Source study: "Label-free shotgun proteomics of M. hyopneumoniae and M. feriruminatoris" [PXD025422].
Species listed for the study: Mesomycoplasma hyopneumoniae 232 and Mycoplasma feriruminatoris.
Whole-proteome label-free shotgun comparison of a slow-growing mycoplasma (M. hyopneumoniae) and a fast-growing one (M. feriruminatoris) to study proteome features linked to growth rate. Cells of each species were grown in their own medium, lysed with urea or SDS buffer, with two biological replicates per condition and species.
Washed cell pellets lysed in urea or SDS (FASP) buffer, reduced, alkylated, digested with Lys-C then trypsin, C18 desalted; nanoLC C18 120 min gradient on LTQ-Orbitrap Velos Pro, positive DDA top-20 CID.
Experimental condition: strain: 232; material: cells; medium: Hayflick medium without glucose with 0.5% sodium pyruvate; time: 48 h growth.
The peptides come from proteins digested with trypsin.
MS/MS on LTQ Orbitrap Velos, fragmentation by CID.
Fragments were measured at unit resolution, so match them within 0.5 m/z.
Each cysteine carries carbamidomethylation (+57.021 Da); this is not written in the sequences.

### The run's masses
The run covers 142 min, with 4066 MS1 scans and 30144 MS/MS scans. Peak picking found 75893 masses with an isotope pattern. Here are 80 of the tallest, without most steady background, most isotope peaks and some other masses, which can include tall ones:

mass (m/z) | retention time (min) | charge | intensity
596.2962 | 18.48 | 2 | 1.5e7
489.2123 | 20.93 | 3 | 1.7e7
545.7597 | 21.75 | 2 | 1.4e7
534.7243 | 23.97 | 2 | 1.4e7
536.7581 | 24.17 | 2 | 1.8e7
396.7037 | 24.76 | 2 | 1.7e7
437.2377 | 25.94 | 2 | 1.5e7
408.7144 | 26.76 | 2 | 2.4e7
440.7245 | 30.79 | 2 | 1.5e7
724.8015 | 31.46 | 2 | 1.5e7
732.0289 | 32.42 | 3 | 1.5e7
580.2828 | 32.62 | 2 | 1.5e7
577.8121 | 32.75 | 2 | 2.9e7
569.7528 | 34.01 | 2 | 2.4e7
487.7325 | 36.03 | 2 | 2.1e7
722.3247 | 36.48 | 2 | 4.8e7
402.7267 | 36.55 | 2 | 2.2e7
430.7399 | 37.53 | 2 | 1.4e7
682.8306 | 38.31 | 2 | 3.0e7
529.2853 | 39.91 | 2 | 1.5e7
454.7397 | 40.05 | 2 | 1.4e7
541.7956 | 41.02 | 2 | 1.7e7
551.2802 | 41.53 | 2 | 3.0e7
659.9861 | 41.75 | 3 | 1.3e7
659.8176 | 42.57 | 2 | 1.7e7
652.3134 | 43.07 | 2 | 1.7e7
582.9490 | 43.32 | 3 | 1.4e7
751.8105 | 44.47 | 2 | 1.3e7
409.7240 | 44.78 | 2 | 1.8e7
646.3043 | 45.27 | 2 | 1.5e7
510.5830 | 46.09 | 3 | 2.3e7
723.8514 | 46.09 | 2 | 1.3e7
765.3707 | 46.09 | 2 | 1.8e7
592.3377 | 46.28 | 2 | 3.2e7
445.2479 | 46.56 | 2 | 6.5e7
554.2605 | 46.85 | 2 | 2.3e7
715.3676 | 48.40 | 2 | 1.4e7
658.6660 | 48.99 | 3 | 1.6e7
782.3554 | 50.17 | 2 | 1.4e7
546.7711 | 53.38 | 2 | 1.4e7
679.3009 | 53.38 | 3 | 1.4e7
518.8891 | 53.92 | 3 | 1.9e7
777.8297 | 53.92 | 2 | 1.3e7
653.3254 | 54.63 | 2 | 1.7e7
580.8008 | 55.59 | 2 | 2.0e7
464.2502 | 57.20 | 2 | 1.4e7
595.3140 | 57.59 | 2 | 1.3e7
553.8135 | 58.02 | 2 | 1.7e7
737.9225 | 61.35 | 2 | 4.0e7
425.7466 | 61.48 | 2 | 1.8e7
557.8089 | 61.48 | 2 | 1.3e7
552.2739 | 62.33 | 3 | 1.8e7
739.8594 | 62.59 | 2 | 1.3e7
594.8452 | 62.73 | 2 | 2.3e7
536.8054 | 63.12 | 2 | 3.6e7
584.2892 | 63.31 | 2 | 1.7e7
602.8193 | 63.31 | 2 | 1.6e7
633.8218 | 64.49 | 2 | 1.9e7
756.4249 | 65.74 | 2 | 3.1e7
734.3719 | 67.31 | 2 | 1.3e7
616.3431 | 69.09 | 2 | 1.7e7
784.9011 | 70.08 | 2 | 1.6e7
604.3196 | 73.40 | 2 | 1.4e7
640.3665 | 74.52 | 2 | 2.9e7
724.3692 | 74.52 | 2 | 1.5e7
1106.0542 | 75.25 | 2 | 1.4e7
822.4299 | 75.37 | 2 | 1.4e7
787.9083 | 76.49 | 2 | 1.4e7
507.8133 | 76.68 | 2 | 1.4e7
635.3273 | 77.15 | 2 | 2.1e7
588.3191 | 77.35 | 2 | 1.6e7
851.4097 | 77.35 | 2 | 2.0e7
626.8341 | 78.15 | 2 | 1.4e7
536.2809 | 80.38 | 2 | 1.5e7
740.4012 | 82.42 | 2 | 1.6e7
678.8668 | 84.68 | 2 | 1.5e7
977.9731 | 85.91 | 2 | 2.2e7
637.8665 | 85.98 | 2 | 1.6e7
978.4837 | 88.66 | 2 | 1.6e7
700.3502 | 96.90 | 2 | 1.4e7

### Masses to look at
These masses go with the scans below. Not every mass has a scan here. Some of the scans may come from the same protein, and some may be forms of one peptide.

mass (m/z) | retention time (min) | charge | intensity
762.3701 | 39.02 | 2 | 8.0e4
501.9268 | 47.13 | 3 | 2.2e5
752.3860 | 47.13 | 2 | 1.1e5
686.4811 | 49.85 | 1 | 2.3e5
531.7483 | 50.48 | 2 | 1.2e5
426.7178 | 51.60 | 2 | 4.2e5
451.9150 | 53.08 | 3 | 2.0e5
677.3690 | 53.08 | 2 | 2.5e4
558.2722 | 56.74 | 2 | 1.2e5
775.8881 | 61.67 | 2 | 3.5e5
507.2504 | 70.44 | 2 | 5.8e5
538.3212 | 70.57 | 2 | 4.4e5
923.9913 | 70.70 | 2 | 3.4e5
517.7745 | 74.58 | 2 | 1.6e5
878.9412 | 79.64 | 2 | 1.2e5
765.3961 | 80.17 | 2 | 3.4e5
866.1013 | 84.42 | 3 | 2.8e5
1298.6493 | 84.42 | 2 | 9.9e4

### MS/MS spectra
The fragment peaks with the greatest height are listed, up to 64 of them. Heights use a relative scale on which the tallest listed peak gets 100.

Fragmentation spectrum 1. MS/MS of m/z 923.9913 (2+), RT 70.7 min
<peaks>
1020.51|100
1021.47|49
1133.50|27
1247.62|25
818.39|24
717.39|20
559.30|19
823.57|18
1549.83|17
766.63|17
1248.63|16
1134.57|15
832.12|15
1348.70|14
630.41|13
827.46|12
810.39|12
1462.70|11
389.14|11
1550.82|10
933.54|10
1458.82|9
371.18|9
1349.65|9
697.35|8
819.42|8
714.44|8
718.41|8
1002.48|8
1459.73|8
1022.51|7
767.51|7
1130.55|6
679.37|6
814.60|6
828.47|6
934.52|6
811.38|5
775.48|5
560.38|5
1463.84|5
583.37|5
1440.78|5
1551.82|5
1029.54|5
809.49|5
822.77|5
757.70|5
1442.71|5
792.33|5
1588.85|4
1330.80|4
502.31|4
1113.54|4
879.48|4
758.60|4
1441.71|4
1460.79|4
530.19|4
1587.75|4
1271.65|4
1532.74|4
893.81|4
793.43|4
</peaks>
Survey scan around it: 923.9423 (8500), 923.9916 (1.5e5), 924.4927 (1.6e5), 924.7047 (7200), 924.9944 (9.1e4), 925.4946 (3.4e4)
Ions assigned:
389.14 → y3
502.31 → y4
559.30 → y5
630.41 → y6
717.39 → y7
818.39 → y8
933.54 → y9
1020.51 → y10
1133.50 → y11
1247.62 → y12
1348.70 → y13
1462.70 → y14
1549.83 → y15
775.48 → y15++
832.12 → y16++
714.44 → b7
827.46 → b8
1029.54 → b10
1130.55 → b11
1458.82 → b15
1587.75 → b16
371.18 → y3-H2O
1002.48 → y10-H2O
1330.80 → y13-H2O
1532.74 → y15-NH3
583.37 → b6-NH3
697.35 → b7-NH3
809.49 → b8-H2O
810.39 → b8-NH3
1113.54 → b11-NH3
1271.65 → b13-NH3
1440.78 → b15-H2O
560.38 → y5 iso1
718.41 → y7 iso1
811.38 → b8-NH3 iso1
819.42 → y8 iso1
828.47 → b8 iso1
934.52 → y9 iso1
1021.47 → y10 iso1
1134.57 → y11 iso1
1248.63 → y12 iso1
1349.65 → y13 iso1
1459.73 → b15 iso1
1463.84 → y14 iso1
1550.82 → y15 iso1
1588.85 → b16 iso1
Best candidate: IAISNTNLSDTSAGIEIK
Assignment confidence: high, 99%
Protein: DUF1410 domain-containing protein (mhp447, Q600K8, Mesomycoplasma hyopneumoniae)

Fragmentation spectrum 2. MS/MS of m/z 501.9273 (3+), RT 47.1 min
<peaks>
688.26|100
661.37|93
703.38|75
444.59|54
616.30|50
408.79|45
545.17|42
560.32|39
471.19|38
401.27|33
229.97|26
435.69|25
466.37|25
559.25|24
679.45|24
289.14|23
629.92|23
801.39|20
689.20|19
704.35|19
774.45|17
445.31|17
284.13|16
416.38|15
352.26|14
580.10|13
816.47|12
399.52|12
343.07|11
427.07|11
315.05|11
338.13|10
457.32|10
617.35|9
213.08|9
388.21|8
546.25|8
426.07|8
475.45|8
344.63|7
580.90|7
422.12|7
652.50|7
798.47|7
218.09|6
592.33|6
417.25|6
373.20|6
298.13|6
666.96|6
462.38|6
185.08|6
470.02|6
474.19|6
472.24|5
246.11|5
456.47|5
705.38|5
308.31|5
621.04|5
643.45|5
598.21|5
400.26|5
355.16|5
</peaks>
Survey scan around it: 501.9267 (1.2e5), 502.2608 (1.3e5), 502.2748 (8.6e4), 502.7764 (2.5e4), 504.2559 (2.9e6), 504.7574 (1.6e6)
Ions assigned:
246.11 → y2
416.38 → y4
616.30 → y6
703.38 → y7
352.26 → y7++
816.47 → y8
408.79 → y8++
373.20 → b3
559.25 → b5
688.26 → b6
344.63 → b6++
801.39 → b7
401.27 → b7++
444.59 → b8++
580.10 → b11++
629.92 → b12++
679.45 → b13++
798.47 → y8-H2O
355.16 → b3-H2O
435.69 → b8-H2O++
471.19 → b4-NH3 or b9-H2O++
545.17 → y5 or b10++
617.35 → y6 iso1
689.20 → b6 iso1
704.35 → y7 iso1
Best candidate: RSEDAELSAEAVVK
Assignment confidence: high, 99%
Protein: DUF1410 domain-containing protein (mhp447, Q600K8, Mesomycoplasma hyopneumoniae)

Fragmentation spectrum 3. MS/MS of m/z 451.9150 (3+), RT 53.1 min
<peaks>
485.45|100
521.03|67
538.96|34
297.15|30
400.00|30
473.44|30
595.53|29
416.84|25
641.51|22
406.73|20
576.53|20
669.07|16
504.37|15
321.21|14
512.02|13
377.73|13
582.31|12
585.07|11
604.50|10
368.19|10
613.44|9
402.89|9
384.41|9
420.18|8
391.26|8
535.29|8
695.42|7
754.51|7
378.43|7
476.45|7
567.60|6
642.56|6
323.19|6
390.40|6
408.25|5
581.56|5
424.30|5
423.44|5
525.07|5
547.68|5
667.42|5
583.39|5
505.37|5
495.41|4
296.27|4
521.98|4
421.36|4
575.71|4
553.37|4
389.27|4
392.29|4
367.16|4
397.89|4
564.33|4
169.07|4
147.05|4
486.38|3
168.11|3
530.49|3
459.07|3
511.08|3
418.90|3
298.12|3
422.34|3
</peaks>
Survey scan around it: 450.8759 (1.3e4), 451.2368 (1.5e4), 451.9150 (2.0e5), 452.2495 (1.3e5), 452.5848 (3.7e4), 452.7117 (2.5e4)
Ions assigned:
147.05 → y1
391.26 → y3
504.37 → y4
641.51 → y5
321.21 → y5++
754.51 → y6
377.73 → y6++
485.45 → y8++
521.03 → y9++
585.07 → y10++
613.44 → y11++
512.02 → y9-H2O++
168.11 → b2-H2O
297.15 → b3-NH3
368.19 → b4-NH3
582.31 → b6-H2O
416.84 → b8-H2O++
473.44 → b9-H2O++
538.96 → b10-H2O++
595.53 → b11-H2O++
604.50 → b11++ or y11-H2O++
505.37 → y4 iso1
583.39 → b6-H2O iso1
642.56 → y5 iso1
Best candidate: QGQASQIHLMIK
Assignment confidence: high, 99%
Protein: DUF1410 domain-containing protein (mhp447, Q600K8, Mesomycoplasma hyopneumoniae)

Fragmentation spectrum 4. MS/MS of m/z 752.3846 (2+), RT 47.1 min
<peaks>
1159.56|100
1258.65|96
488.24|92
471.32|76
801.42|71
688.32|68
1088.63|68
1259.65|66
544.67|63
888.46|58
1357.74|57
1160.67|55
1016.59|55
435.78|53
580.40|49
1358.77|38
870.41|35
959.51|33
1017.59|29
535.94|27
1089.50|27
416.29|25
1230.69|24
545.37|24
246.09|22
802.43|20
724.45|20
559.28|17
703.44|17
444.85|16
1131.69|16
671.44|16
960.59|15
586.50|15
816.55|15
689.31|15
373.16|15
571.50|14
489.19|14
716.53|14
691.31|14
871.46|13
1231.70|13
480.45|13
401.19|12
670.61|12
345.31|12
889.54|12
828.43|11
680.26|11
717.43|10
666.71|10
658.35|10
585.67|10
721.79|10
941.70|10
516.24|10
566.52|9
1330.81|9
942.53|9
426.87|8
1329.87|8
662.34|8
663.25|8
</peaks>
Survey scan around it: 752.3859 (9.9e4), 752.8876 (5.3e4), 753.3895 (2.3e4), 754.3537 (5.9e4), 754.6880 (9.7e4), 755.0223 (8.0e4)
The same neutral mass as scan 2, in a different charge state and at about the same time. Shared peaks include that scan's b7, b7++, b8++, b11++, y2, y4, y7 and y8.
Ions assigned:
246.09 → y2
345.31 → y3
416.29 → y4
545.37 → y5
703.44 → y7
816.55 → y8
1016.59 → y10
1131.69 → y11
566.52 → y11++
373.16 → b3
488.24 → b4
559.28 → b5
688.32 → b6
801.42 → b7
401.19 → b7++
888.46 → b8
444.85 → b8++
959.51 → b9
480.45 → b9++
1088.63 → b10
1159.56 → b11
580.40 → b11++
1258.65 → b12
1357.74 → b13
870.41 → b8-H2O
489.19 → b4 iso1
689.31 → b6 iso1
802.43 → b7 iso1
889.54 → b8 iso1
960.59 → b9 iso1
1017.59 → y10 iso1
1089.50 → b10 iso1
1160.67 → b11 iso1
1259.65 → b12 iso1
1358.77 → b13 iso1
Best candidate: RSEDAELSAEAVVK
Assignment confidence: high, 99%
Protein: DUF1410 domain-containing protein (mhp447, Q600K8, Mesomycoplasma hyopneumoniae)

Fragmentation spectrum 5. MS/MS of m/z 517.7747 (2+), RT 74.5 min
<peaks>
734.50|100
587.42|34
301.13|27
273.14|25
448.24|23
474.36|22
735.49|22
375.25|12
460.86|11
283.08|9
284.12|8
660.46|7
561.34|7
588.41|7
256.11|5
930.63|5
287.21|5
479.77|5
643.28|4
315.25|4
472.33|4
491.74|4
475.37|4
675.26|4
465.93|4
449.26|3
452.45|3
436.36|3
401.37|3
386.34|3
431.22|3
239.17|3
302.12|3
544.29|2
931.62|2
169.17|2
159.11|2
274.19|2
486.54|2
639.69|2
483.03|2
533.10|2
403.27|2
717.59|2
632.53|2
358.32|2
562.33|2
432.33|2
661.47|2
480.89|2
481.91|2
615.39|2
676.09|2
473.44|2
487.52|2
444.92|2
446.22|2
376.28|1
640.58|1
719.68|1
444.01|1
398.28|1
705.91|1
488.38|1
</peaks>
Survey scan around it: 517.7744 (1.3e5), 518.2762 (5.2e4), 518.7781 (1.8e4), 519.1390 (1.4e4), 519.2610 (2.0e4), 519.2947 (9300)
Ions assigned:
375.25 → y3
474.36 → y4
587.42 → y5
734.50 → y6
460.86 → y7++
301.13 → b2
448.24 → b3
561.34 → b4
660.46 → b5
283.08 → b2-H2O
431.22 → b3-NH3
544.29 → b4-NH3
643.28 → b5-NH3
273.14 → a2
159.11 → imm W
376.28 → y3 iso1
449.26 → b3 iso1
475.37 → y4 iso1
562.33 → b4 iso1
588.41 → y5 iso1
661.47 → b5 iso1
735.49 → y6 iso1
Best candidate: NWFLVNNK
Assignment confidence: high, 99%
Protein: DUF1410 domain-containing protein (mhp447, Q600K8, Mesomycoplasma hyopneumoniae)

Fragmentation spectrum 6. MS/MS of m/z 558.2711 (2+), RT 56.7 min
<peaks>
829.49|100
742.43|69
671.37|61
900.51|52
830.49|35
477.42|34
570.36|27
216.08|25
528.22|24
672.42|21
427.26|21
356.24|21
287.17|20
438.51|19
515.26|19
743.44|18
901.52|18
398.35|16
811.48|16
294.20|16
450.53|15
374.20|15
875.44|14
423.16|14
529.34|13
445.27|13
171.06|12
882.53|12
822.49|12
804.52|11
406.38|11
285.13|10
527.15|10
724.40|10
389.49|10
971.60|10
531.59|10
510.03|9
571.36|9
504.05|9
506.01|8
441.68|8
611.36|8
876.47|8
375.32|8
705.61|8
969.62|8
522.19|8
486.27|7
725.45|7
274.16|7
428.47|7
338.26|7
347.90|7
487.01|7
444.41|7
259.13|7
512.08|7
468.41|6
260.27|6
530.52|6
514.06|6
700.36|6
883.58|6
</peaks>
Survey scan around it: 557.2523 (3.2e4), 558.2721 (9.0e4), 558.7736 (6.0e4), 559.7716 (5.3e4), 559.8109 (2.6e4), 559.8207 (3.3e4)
Ions assigned:
294.20 → y2
423.16 → y3
570.36 → y4
671.37 → y5
742.43 → y6
829.49 → y7
900.51 → y8
971.60 → y9
486.27 → y9++
216.08 → b3
287.17 → b4
374.20 → b5
445.27 → b6
822.49 → b9
969.62 → b10
724.40 → y6-H2O
477.42 → y9-H2O++
356.24 → b5-H2O
427.26 → b6-H2O
528.22 → b7-H2O
259.13 → a4
571.36 → y4 iso1
672.42 → y5 iso1
743.44 → y6 iso1
830.49 → y7 iso1
901.52 → y8 iso1
Best candidate: SGAASATFEFK
Assignment confidence: high, 99%
Protein: DUF1410 domain-containing protein (mhp447, Q600K8, Mesomycoplasma hyopneumoniae)

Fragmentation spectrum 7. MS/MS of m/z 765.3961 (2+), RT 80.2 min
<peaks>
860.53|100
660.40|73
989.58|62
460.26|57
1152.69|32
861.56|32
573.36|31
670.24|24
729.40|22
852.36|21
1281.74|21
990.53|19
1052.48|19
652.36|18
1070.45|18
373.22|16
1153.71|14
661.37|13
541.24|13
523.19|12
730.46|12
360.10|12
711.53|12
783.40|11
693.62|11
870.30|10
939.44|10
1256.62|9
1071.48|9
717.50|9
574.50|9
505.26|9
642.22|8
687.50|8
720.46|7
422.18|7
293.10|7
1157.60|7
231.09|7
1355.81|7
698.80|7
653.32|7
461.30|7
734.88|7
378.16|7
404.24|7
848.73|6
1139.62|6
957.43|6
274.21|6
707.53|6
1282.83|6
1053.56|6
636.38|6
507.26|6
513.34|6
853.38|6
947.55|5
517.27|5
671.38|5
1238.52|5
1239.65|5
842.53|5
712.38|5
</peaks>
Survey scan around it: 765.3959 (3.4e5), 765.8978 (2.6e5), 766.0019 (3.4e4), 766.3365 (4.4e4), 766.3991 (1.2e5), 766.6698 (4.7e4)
Ions assigned:
274.21 → y2
373.22 → y3
460.26 → y4
573.36 → y5
660.40 → y6
860.53 → y8
989.58 → y9
1152.69 → y10
1281.74 → y11
378.16 → b3
541.24 → b4
670.24 → b5
783.40 → b6
870.30 → b7
957.43 → b8
1070.45 → b9
1157.60 → b10
1256.62 → b11
1355.81 → b12
729.40 → y7-H2O
842.53 → y8-H2O
231.09 → b2-H2O
360.10 → b3-H2O
523.19 → b4-H2O
652.36 → b5-H2O
852.36 → b7-H2O
939.44 → b8-H2O
1052.48 → b9-H2O
1139.62 → b10-H2O
1238.52 → b11-H2O
513.34 → a4
642.22 → a5
461.30 → y4 iso1
574.50 → y5 iso1
653.32 → b5-H2O iso1
661.37 → y6 iso1
671.38 → b5 iso1
861.56 → y8 iso1
990.53 → y9 iso1
1053.56 → b9-H2O iso1
1071.48 → b9 iso1
1153.71 → y10 iso1
1282.83 → y11 iso1
Best candidate: FTEYEISSLSVVR
Assignment confidence: high, 99%
Protein: DUF1410 domain-containing protein (mhp447, Q600K8, Mesomycoplasma hyopneumoniae)

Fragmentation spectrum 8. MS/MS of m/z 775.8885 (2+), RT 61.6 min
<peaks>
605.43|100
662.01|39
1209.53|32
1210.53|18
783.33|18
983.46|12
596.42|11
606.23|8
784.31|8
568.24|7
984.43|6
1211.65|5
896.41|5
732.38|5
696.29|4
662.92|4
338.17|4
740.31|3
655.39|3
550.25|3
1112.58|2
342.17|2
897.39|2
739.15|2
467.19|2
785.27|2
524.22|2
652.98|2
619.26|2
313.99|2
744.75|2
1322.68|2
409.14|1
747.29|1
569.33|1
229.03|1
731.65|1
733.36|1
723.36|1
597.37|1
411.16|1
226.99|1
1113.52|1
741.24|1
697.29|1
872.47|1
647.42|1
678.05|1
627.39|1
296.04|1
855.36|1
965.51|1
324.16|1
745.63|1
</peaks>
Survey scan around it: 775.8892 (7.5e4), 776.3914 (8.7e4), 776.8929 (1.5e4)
Ions assigned:
338.17 → y2
467.19 → y3
696.29 → y5
783.33 → y6
896.41 → y7
1112.58 → y9
1209.53 → y10
605.43 → y10++
662.01 → y11++
342.17 → b3
655.39 → b6
596.42 → y10-H2O++
652.98 → y11-H2O++
740.31 → a7
983.46 → y8 or b9
697.29 → y5 iso1
784.31 → y6 iso1
897.39 → y7 iso1
1113.52 → y9 iso1
1210.53 → y10 iso1
Best candidate: EVLPESISQTEYR
Assignment confidence: high, 99%
Protein: DUF1410 domain-containing protein (mhp447, Q600K8, Mesomycoplasma hyopneumoniae)

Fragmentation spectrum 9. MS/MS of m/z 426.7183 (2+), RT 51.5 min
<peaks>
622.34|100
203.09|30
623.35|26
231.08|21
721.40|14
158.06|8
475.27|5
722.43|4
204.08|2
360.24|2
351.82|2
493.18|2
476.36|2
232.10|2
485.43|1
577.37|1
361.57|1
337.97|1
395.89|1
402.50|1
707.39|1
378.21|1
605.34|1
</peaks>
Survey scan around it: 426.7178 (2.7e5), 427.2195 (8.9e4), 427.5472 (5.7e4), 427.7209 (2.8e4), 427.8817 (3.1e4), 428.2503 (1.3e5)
Ions assigned:
622.34 → y5
721.40 → y6
231.08 → b2
493.18 → b4
203.09 → a2
623.35 → y5 iso1
722.43 → y6 iso1
Best candidate: MVFDVNK
Assignment confidence: high, 99%
Protein: DUF1410 domain-containing protein (mhp447, Q600K8, Mesomycoplasma hyopneumoniae)

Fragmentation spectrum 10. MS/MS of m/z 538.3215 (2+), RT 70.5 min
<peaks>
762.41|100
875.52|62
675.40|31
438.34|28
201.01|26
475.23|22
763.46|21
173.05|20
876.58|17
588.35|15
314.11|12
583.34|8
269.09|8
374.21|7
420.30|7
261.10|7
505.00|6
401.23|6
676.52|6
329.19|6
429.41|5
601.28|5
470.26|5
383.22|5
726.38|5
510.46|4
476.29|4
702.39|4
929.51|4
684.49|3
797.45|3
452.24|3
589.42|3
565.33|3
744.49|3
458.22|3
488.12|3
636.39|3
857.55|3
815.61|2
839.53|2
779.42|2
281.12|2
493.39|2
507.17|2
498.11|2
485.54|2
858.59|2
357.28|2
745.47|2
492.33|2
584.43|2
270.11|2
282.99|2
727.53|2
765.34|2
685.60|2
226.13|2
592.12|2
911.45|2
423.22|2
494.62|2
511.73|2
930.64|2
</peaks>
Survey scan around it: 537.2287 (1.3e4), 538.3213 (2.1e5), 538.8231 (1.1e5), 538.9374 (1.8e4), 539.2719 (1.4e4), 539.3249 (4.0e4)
Ions assigned:
261.10 → y2
374.21 → y3
475.23 → y4
588.35 → y5
675.40 → y6
762.41 → y7
875.52 → y8
438.34 → y8++
201.01 → b2
314.11 → b3
401.23 → b4
601.28 → b6
702.39 → b7
929.51 → b9
357.28 → y3-NH3
458.22 → y4-NH3
744.49 → y7-H2O
857.55 → y8-H2O
383.22 → b4-H2O
470.26 → b5-H2O
583.34 → b6-H2O
797.45 → b8-H2O
911.45 → b9-H2O
173.05 → a2
476.29 → y4 iso1
584.43 → b6-H2O iso1
589.42 → y5 iso1
676.52 → y6 iso1
763.46 → y7 iso1
876.58 → y8 iso1
930.64 → b9 iso1
Best candidate: SLISSITINK
Assignment confidence: high, 99%
Protein: DUF1410 domain-containing protein (mhp447, Q600K8, Mesomycoplasma hyopneumoniae)

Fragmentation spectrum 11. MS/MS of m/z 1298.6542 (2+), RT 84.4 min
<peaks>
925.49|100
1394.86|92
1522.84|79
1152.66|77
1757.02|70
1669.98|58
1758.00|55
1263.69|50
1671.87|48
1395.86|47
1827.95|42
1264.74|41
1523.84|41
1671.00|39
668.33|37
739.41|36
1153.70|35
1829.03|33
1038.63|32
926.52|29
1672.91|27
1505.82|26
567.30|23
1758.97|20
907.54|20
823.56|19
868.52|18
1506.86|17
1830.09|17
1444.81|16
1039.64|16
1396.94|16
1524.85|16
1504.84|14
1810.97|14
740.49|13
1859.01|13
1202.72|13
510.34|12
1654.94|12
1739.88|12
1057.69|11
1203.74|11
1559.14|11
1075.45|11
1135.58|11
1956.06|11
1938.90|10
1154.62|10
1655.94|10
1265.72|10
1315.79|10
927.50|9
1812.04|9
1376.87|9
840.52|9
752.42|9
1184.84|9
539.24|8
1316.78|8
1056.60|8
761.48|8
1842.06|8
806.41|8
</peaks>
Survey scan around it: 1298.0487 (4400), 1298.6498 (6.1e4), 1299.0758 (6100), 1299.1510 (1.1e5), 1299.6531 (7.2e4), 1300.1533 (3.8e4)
Ions assigned:
567.30 → y5
668.33 → y6
739.41 → y7
868.52 → y8
925.49 → y9
1038.63 → y10
1152.66 → y11
1394.86 → y13
1522.84 → y14
761.48 → y14++
1669.98 → y15
1757.02 → y16
1827.95 → y17
1956.06 → y18
840.52 → b8
927.50 → b9
1202.72 → b11
1315.79 → b12
1444.81 → b13
1671.87 → b15
907.54 → y9-H2O
1135.58 → y11-NH3
1504.84 → y14-H2O
1505.82 → y14-NH3
1739.88 → y16-NH3
1810.97 → y17-NH3
1938.90 → y18-NH3
752.42 → b7-NH3
823.56 → b8-NH3
1056.60 → b10-H2O
1057.69 → b10-NH3
1654.94 → b15-NH3
510.34 → y4 or b5-NH3
740.49 → y7 iso1
926.52 → y9 iso1
1039.64 → y10 iso1
1153.70 → y11 iso1
1203.74 → b11 iso1
1316.78 → b12 iso1
1395.86 → y13 iso1
1506.86 → y14-NH3 iso1
1523.84 → y14 iso1
1655.94 → b15-NH3 iso1
1671.00 → y15 iso1
1672.91 → b15 iso1
1758.00 → y16 iso1
1812.04 → y17-NH3 iso1
1829.03 → y17 iso1
Best candidate: VAIENNQASFQIENLGEATGYTVK
Assignment confidence: high, 99%
Protein: DUF1410 domain-containing protein (mhp447, Q600K8, Mesomycoplasma hyopneumoniae)

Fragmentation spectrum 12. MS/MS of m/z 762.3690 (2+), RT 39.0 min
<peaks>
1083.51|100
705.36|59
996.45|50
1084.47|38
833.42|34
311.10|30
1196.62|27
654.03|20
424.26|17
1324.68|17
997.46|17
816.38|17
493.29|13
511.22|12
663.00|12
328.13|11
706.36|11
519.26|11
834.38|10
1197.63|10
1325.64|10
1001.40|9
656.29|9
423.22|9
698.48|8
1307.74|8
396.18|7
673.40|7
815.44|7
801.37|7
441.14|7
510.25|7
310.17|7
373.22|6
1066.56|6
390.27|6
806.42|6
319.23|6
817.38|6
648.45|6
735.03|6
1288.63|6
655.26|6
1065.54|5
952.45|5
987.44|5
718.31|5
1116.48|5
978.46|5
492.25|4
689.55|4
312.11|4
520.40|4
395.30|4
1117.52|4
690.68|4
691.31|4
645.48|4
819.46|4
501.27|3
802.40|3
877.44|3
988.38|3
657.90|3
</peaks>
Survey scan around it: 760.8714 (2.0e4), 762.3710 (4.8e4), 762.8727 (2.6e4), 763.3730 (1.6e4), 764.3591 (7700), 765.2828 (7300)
Ions assigned:
319.23 → y3
390.27 → y4
519.26 → y5
648.45 → y6
705.36 → y7
833.42 → y8
996.45 → y9
1083.51 → y10
1196.62 → y11
1324.68 → y12
663.00 → y12++
698.48 → y13++
328.13 → b3
441.14 → b4
691.31 → b6
819.46 → b7
373.22 → y4-NH3
501.27 → y5-H2O
815.44 → y8-H2O
816.38 → y8-NH3
978.46 → y9-H2O
1065.54 → y10-H2O
1066.56 → y10-NH3
654.03 → y12-H2O++
310.17 → b3-H2O
311.10 → b3-NH3
423.22 → b4-H2O
424.26 → b4-NH3
510.25 → b5-H2O
511.22 → b5-NH3
673.40 → b6-H2O
801.37 → b7-H2O
987.44 → b9-H2O
1116.48 → b10-H2O
1288.63 → b12-H2O
520.40 → y5 iso1
706.36 → y7 iso1
817.38 → y8-NH3 iso1
834.38 → y8 iso1
997.46 → y9 iso1
1084.47 → y10 iso1
1197.63 → y11 iso1
1325.64 → y12 iso1
Best candidate: QAQISYQGEEATAK
Assignment confidence: high, 99%
Protein: DUF1410 domain-containing protein (mhp447, Q600K8, Mesomycoplasma hyopneumoniae)

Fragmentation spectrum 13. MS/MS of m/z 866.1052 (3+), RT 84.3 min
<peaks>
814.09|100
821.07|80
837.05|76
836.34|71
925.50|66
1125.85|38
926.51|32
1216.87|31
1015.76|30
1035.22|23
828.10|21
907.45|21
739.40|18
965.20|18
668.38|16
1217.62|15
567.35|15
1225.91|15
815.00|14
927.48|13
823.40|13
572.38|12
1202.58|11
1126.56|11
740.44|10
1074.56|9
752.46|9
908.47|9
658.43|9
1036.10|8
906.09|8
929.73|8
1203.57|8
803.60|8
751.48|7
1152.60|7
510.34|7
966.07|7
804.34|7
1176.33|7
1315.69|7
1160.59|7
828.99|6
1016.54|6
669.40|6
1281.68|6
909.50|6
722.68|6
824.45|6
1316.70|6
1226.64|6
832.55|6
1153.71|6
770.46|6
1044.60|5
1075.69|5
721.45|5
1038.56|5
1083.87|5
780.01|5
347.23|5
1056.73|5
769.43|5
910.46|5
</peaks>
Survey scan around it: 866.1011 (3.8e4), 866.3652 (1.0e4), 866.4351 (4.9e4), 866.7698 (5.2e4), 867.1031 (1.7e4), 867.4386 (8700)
Same neutral mass as scan 11, in a different charge state and at about the same time. Shared peaks include that scan's b11, b12, y5, y6, y7, y9, y10 and y11.
Ions assigned:
347.23 → y3
510.34 → y4
567.35 → y5
668.38 → y6
739.40 → y7
925.50 → y9
1038.56 → y10
1152.60 → y11
1281.68 → y12
769.43 → b7
1074.56 → b10
1202.58 → b11
1315.69 → b12
658.43 → b12++
780.01 → b14++
836.34 → b15++
965.20 → b18++
1015.76 → b19++
1125.85 → b21++
1176.33 → b22++
1225.91 → b23++
721.45 → y7-H2O
907.45 → y9-H2O
751.48 → b7-H2O
752.46 → b7-NH3
823.40 → b8-NH3
1035.22 → b20-H2O++
1216.87 → b23-H2O++
669.40 → y6 iso1
740.44 → y7 iso1
824.45 → b8-NH3 iso1
926.51 → y9 iso1
1075.69 → b10 iso1
1153.71 → y11 iso1
1203.57 → b11 iso1
1316.70 → b12 iso1
Best candidate: VAIENNQASFQIENLGEATGYTVK
Assignment confidence: high, 99%
Protein: DUF1410 domain-containing protein (mhp447, Q600K8, Mesomycoplasma hyopneumoniae)

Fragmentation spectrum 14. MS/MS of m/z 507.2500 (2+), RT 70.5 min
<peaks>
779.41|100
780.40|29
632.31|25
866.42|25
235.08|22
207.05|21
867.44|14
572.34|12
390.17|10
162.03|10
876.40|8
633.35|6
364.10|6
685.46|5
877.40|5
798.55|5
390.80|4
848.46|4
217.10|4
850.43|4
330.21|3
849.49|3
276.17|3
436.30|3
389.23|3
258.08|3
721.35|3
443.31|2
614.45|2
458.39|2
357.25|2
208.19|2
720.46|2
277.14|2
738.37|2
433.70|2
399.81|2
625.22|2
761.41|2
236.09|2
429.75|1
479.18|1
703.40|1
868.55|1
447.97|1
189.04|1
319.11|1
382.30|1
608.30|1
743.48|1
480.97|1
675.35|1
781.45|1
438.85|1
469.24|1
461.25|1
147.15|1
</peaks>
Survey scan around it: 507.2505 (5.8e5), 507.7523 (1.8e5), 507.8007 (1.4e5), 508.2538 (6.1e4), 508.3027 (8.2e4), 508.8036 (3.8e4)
Ions assigned:
276.17 → y2
389.23 → y3
632.31 → y5
779.41 → y6
390.17 → y6++
866.42 → y7
235.08 → b2
258.08 → y2-H2O
614.45 → y5-H2O
848.46 → y7-H2O
217.10 → b2-H2O
364.10 → b3-H2O
721.35 → b6-NH3
850.43 → b7-NH3
207.05 → a2
633.35 → y5 iso1
780.40 → y6 iso1
Best candidate: FSFENLEK
Assignment confidence: high, 99%
Protein: DUF1410 domain-containing protein (mhp447, Q600K8, Mesomycoplasma hyopneumoniae)

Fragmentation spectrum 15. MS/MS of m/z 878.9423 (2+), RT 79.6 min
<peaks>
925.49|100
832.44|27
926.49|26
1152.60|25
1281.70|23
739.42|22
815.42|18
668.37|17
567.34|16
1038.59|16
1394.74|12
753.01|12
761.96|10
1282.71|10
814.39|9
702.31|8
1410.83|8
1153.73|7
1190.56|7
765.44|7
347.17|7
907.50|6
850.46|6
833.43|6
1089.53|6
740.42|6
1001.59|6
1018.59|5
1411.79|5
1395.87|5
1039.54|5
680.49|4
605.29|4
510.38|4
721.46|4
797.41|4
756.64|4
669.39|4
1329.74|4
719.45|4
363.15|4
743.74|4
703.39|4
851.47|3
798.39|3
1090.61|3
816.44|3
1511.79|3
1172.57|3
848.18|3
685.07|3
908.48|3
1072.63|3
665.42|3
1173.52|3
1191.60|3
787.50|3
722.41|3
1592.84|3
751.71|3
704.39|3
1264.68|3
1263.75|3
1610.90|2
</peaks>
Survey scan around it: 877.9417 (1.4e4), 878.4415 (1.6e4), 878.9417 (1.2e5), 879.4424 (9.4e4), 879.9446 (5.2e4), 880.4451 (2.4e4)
Relative to scan 13, this peptide measures about 839.42 Da lighter. Shared peaks include scan 13's y4, y5, y6, y7, y9, y10, y11 and y12. Shifted by that mass: scan 13's b11 to 363.15 (b3 here).
Ions assigned:
347.17 → y3
510.38 → y4
567.34 → y5
668.37 → y6
739.42 → y7
925.49 → y9
1038.59 → y10
1152.60 → y11
1281.70 → y12
1394.74 → y13
761.96 → y14++
363.15 → b3
605.29 → b5
719.45 → b6
832.44 → b7
1018.59 → b9
1089.53 → b10
1190.56 → b11
1511.79 → b14
1610.90 → b15
721.46 → y7-H2O
850.46 → y8-H2O
907.50 → y9-H2O
1264.68 → y12-NH3
753.01 → y14-H2O++
702.31 → b6-NH3
814.39 → b7-H2O
815.42 → b7-NH3
1001.59 → b9-NH3
1072.63 → b10-NH3
1172.57 → b11-H2O
1592.84 → b15-H2O
669.39 → y6 iso1
703.39 → b6-NH3 iso1
740.42 → y7 iso1
816.44 → b7-NH3 iso1
833.43 → b7 iso1
926.49 → y9 iso1
1039.54 → y10 iso1
1090.61 → b10 iso1
1153.73 → y11 iso1
1191.60 → b11 iso1
1282.71 → y12 iso1
1395.87 → y13 iso1
Best candidate: SFQIENLGEATGYTVK
Assignment confidence: high, 99%
Protein: DUF1410 domain-containing protein (mhp447, Q600K8, Mesomycoplasma hyopneumoniae)

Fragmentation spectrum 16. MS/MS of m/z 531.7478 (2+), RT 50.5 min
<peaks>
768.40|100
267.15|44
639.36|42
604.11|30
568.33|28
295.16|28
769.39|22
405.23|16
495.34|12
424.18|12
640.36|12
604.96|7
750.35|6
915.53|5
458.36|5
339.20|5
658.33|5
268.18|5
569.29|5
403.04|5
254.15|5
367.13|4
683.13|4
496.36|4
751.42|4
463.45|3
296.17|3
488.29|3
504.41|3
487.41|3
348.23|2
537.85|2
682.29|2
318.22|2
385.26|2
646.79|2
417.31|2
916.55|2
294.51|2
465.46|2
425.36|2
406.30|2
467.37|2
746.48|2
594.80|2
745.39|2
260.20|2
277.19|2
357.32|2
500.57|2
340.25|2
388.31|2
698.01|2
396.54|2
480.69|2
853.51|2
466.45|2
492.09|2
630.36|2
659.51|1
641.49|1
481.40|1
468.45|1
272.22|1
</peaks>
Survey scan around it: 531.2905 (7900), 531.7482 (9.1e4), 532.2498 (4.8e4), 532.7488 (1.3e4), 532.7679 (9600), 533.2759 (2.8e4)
Ions assigned:
318.22 → y3
405.23 → y4
568.33 → y5
639.36 → y6
768.40 → y7
915.53 → y8
458.36 → y8++
295.16 → b2
424.18 → b3
495.34 → b4
658.33 → b5
750.35 → y7-H2O
267.15 → a2
425.36 → b3 iso1
496.36 → b4 iso1
569.29 → y5 iso1
659.51 → b5 iso1
769.39 → y7 iso1
Best candidate: FFEAYSNGK
Assignment confidence: high, 99%
Protein: DUF1410 domain-containing protein (mhp447, Q600K8, Mesomycoplasma hyopneumoniae)

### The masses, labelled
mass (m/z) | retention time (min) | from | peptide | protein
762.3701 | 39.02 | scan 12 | QAQISYQGEEATAK | mhp447
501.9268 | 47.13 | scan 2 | RSEDAELSAEAVVK | mhp447
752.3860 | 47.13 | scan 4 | RSEDAELSAEAVVK | mhp447
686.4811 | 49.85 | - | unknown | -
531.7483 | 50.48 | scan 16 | FFEAYSNGK | mhp447
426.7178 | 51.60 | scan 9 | MVFDVNK | mhp447
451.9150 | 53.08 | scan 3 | QGQASQIHLMIK | mhp447
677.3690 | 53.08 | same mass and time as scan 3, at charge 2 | QGQASQIHLMIK | mhp447
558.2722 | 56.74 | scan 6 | SGAASATFEFK | mhp447
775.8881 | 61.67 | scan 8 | EVLPESISQTEYR | mhp447
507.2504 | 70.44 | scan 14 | FSFENLEK | mhp447
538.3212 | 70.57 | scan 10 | SLISSITINK | mhp447
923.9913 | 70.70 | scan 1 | IAISNTNLSDTSAGIEIK | mhp447
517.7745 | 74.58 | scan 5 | NWFLVNNK | mhp447
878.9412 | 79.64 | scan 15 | SFQIENLGEATGYTVK | mhp447
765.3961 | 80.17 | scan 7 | FTEYEISSLSVVR | mhp447
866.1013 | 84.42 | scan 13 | VAIENNQASFQIENLGEATGYTVK | mhp447
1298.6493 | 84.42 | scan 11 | VAIENNQASFQIENLGEATGYTVK | mhp447

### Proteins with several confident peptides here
- Scans 1, 2, 3, 4, 5, 6, 7, 8, 9, 10, 11, 12, 13, 14, 15 and 16: 14 peptides of DUF1410 domain-containing protein (mhp447, Q600K8, Mesomycoplasma hyopneumoniae). These scans cover residues 1499-1509, 1515-1527, 1614-1637, 1685-1694, 1707-1724, 1731-1739, 1742-1753, 1764-1785, 1820-1832, 1840-1854 and 1866-1879 of its 3969 residues.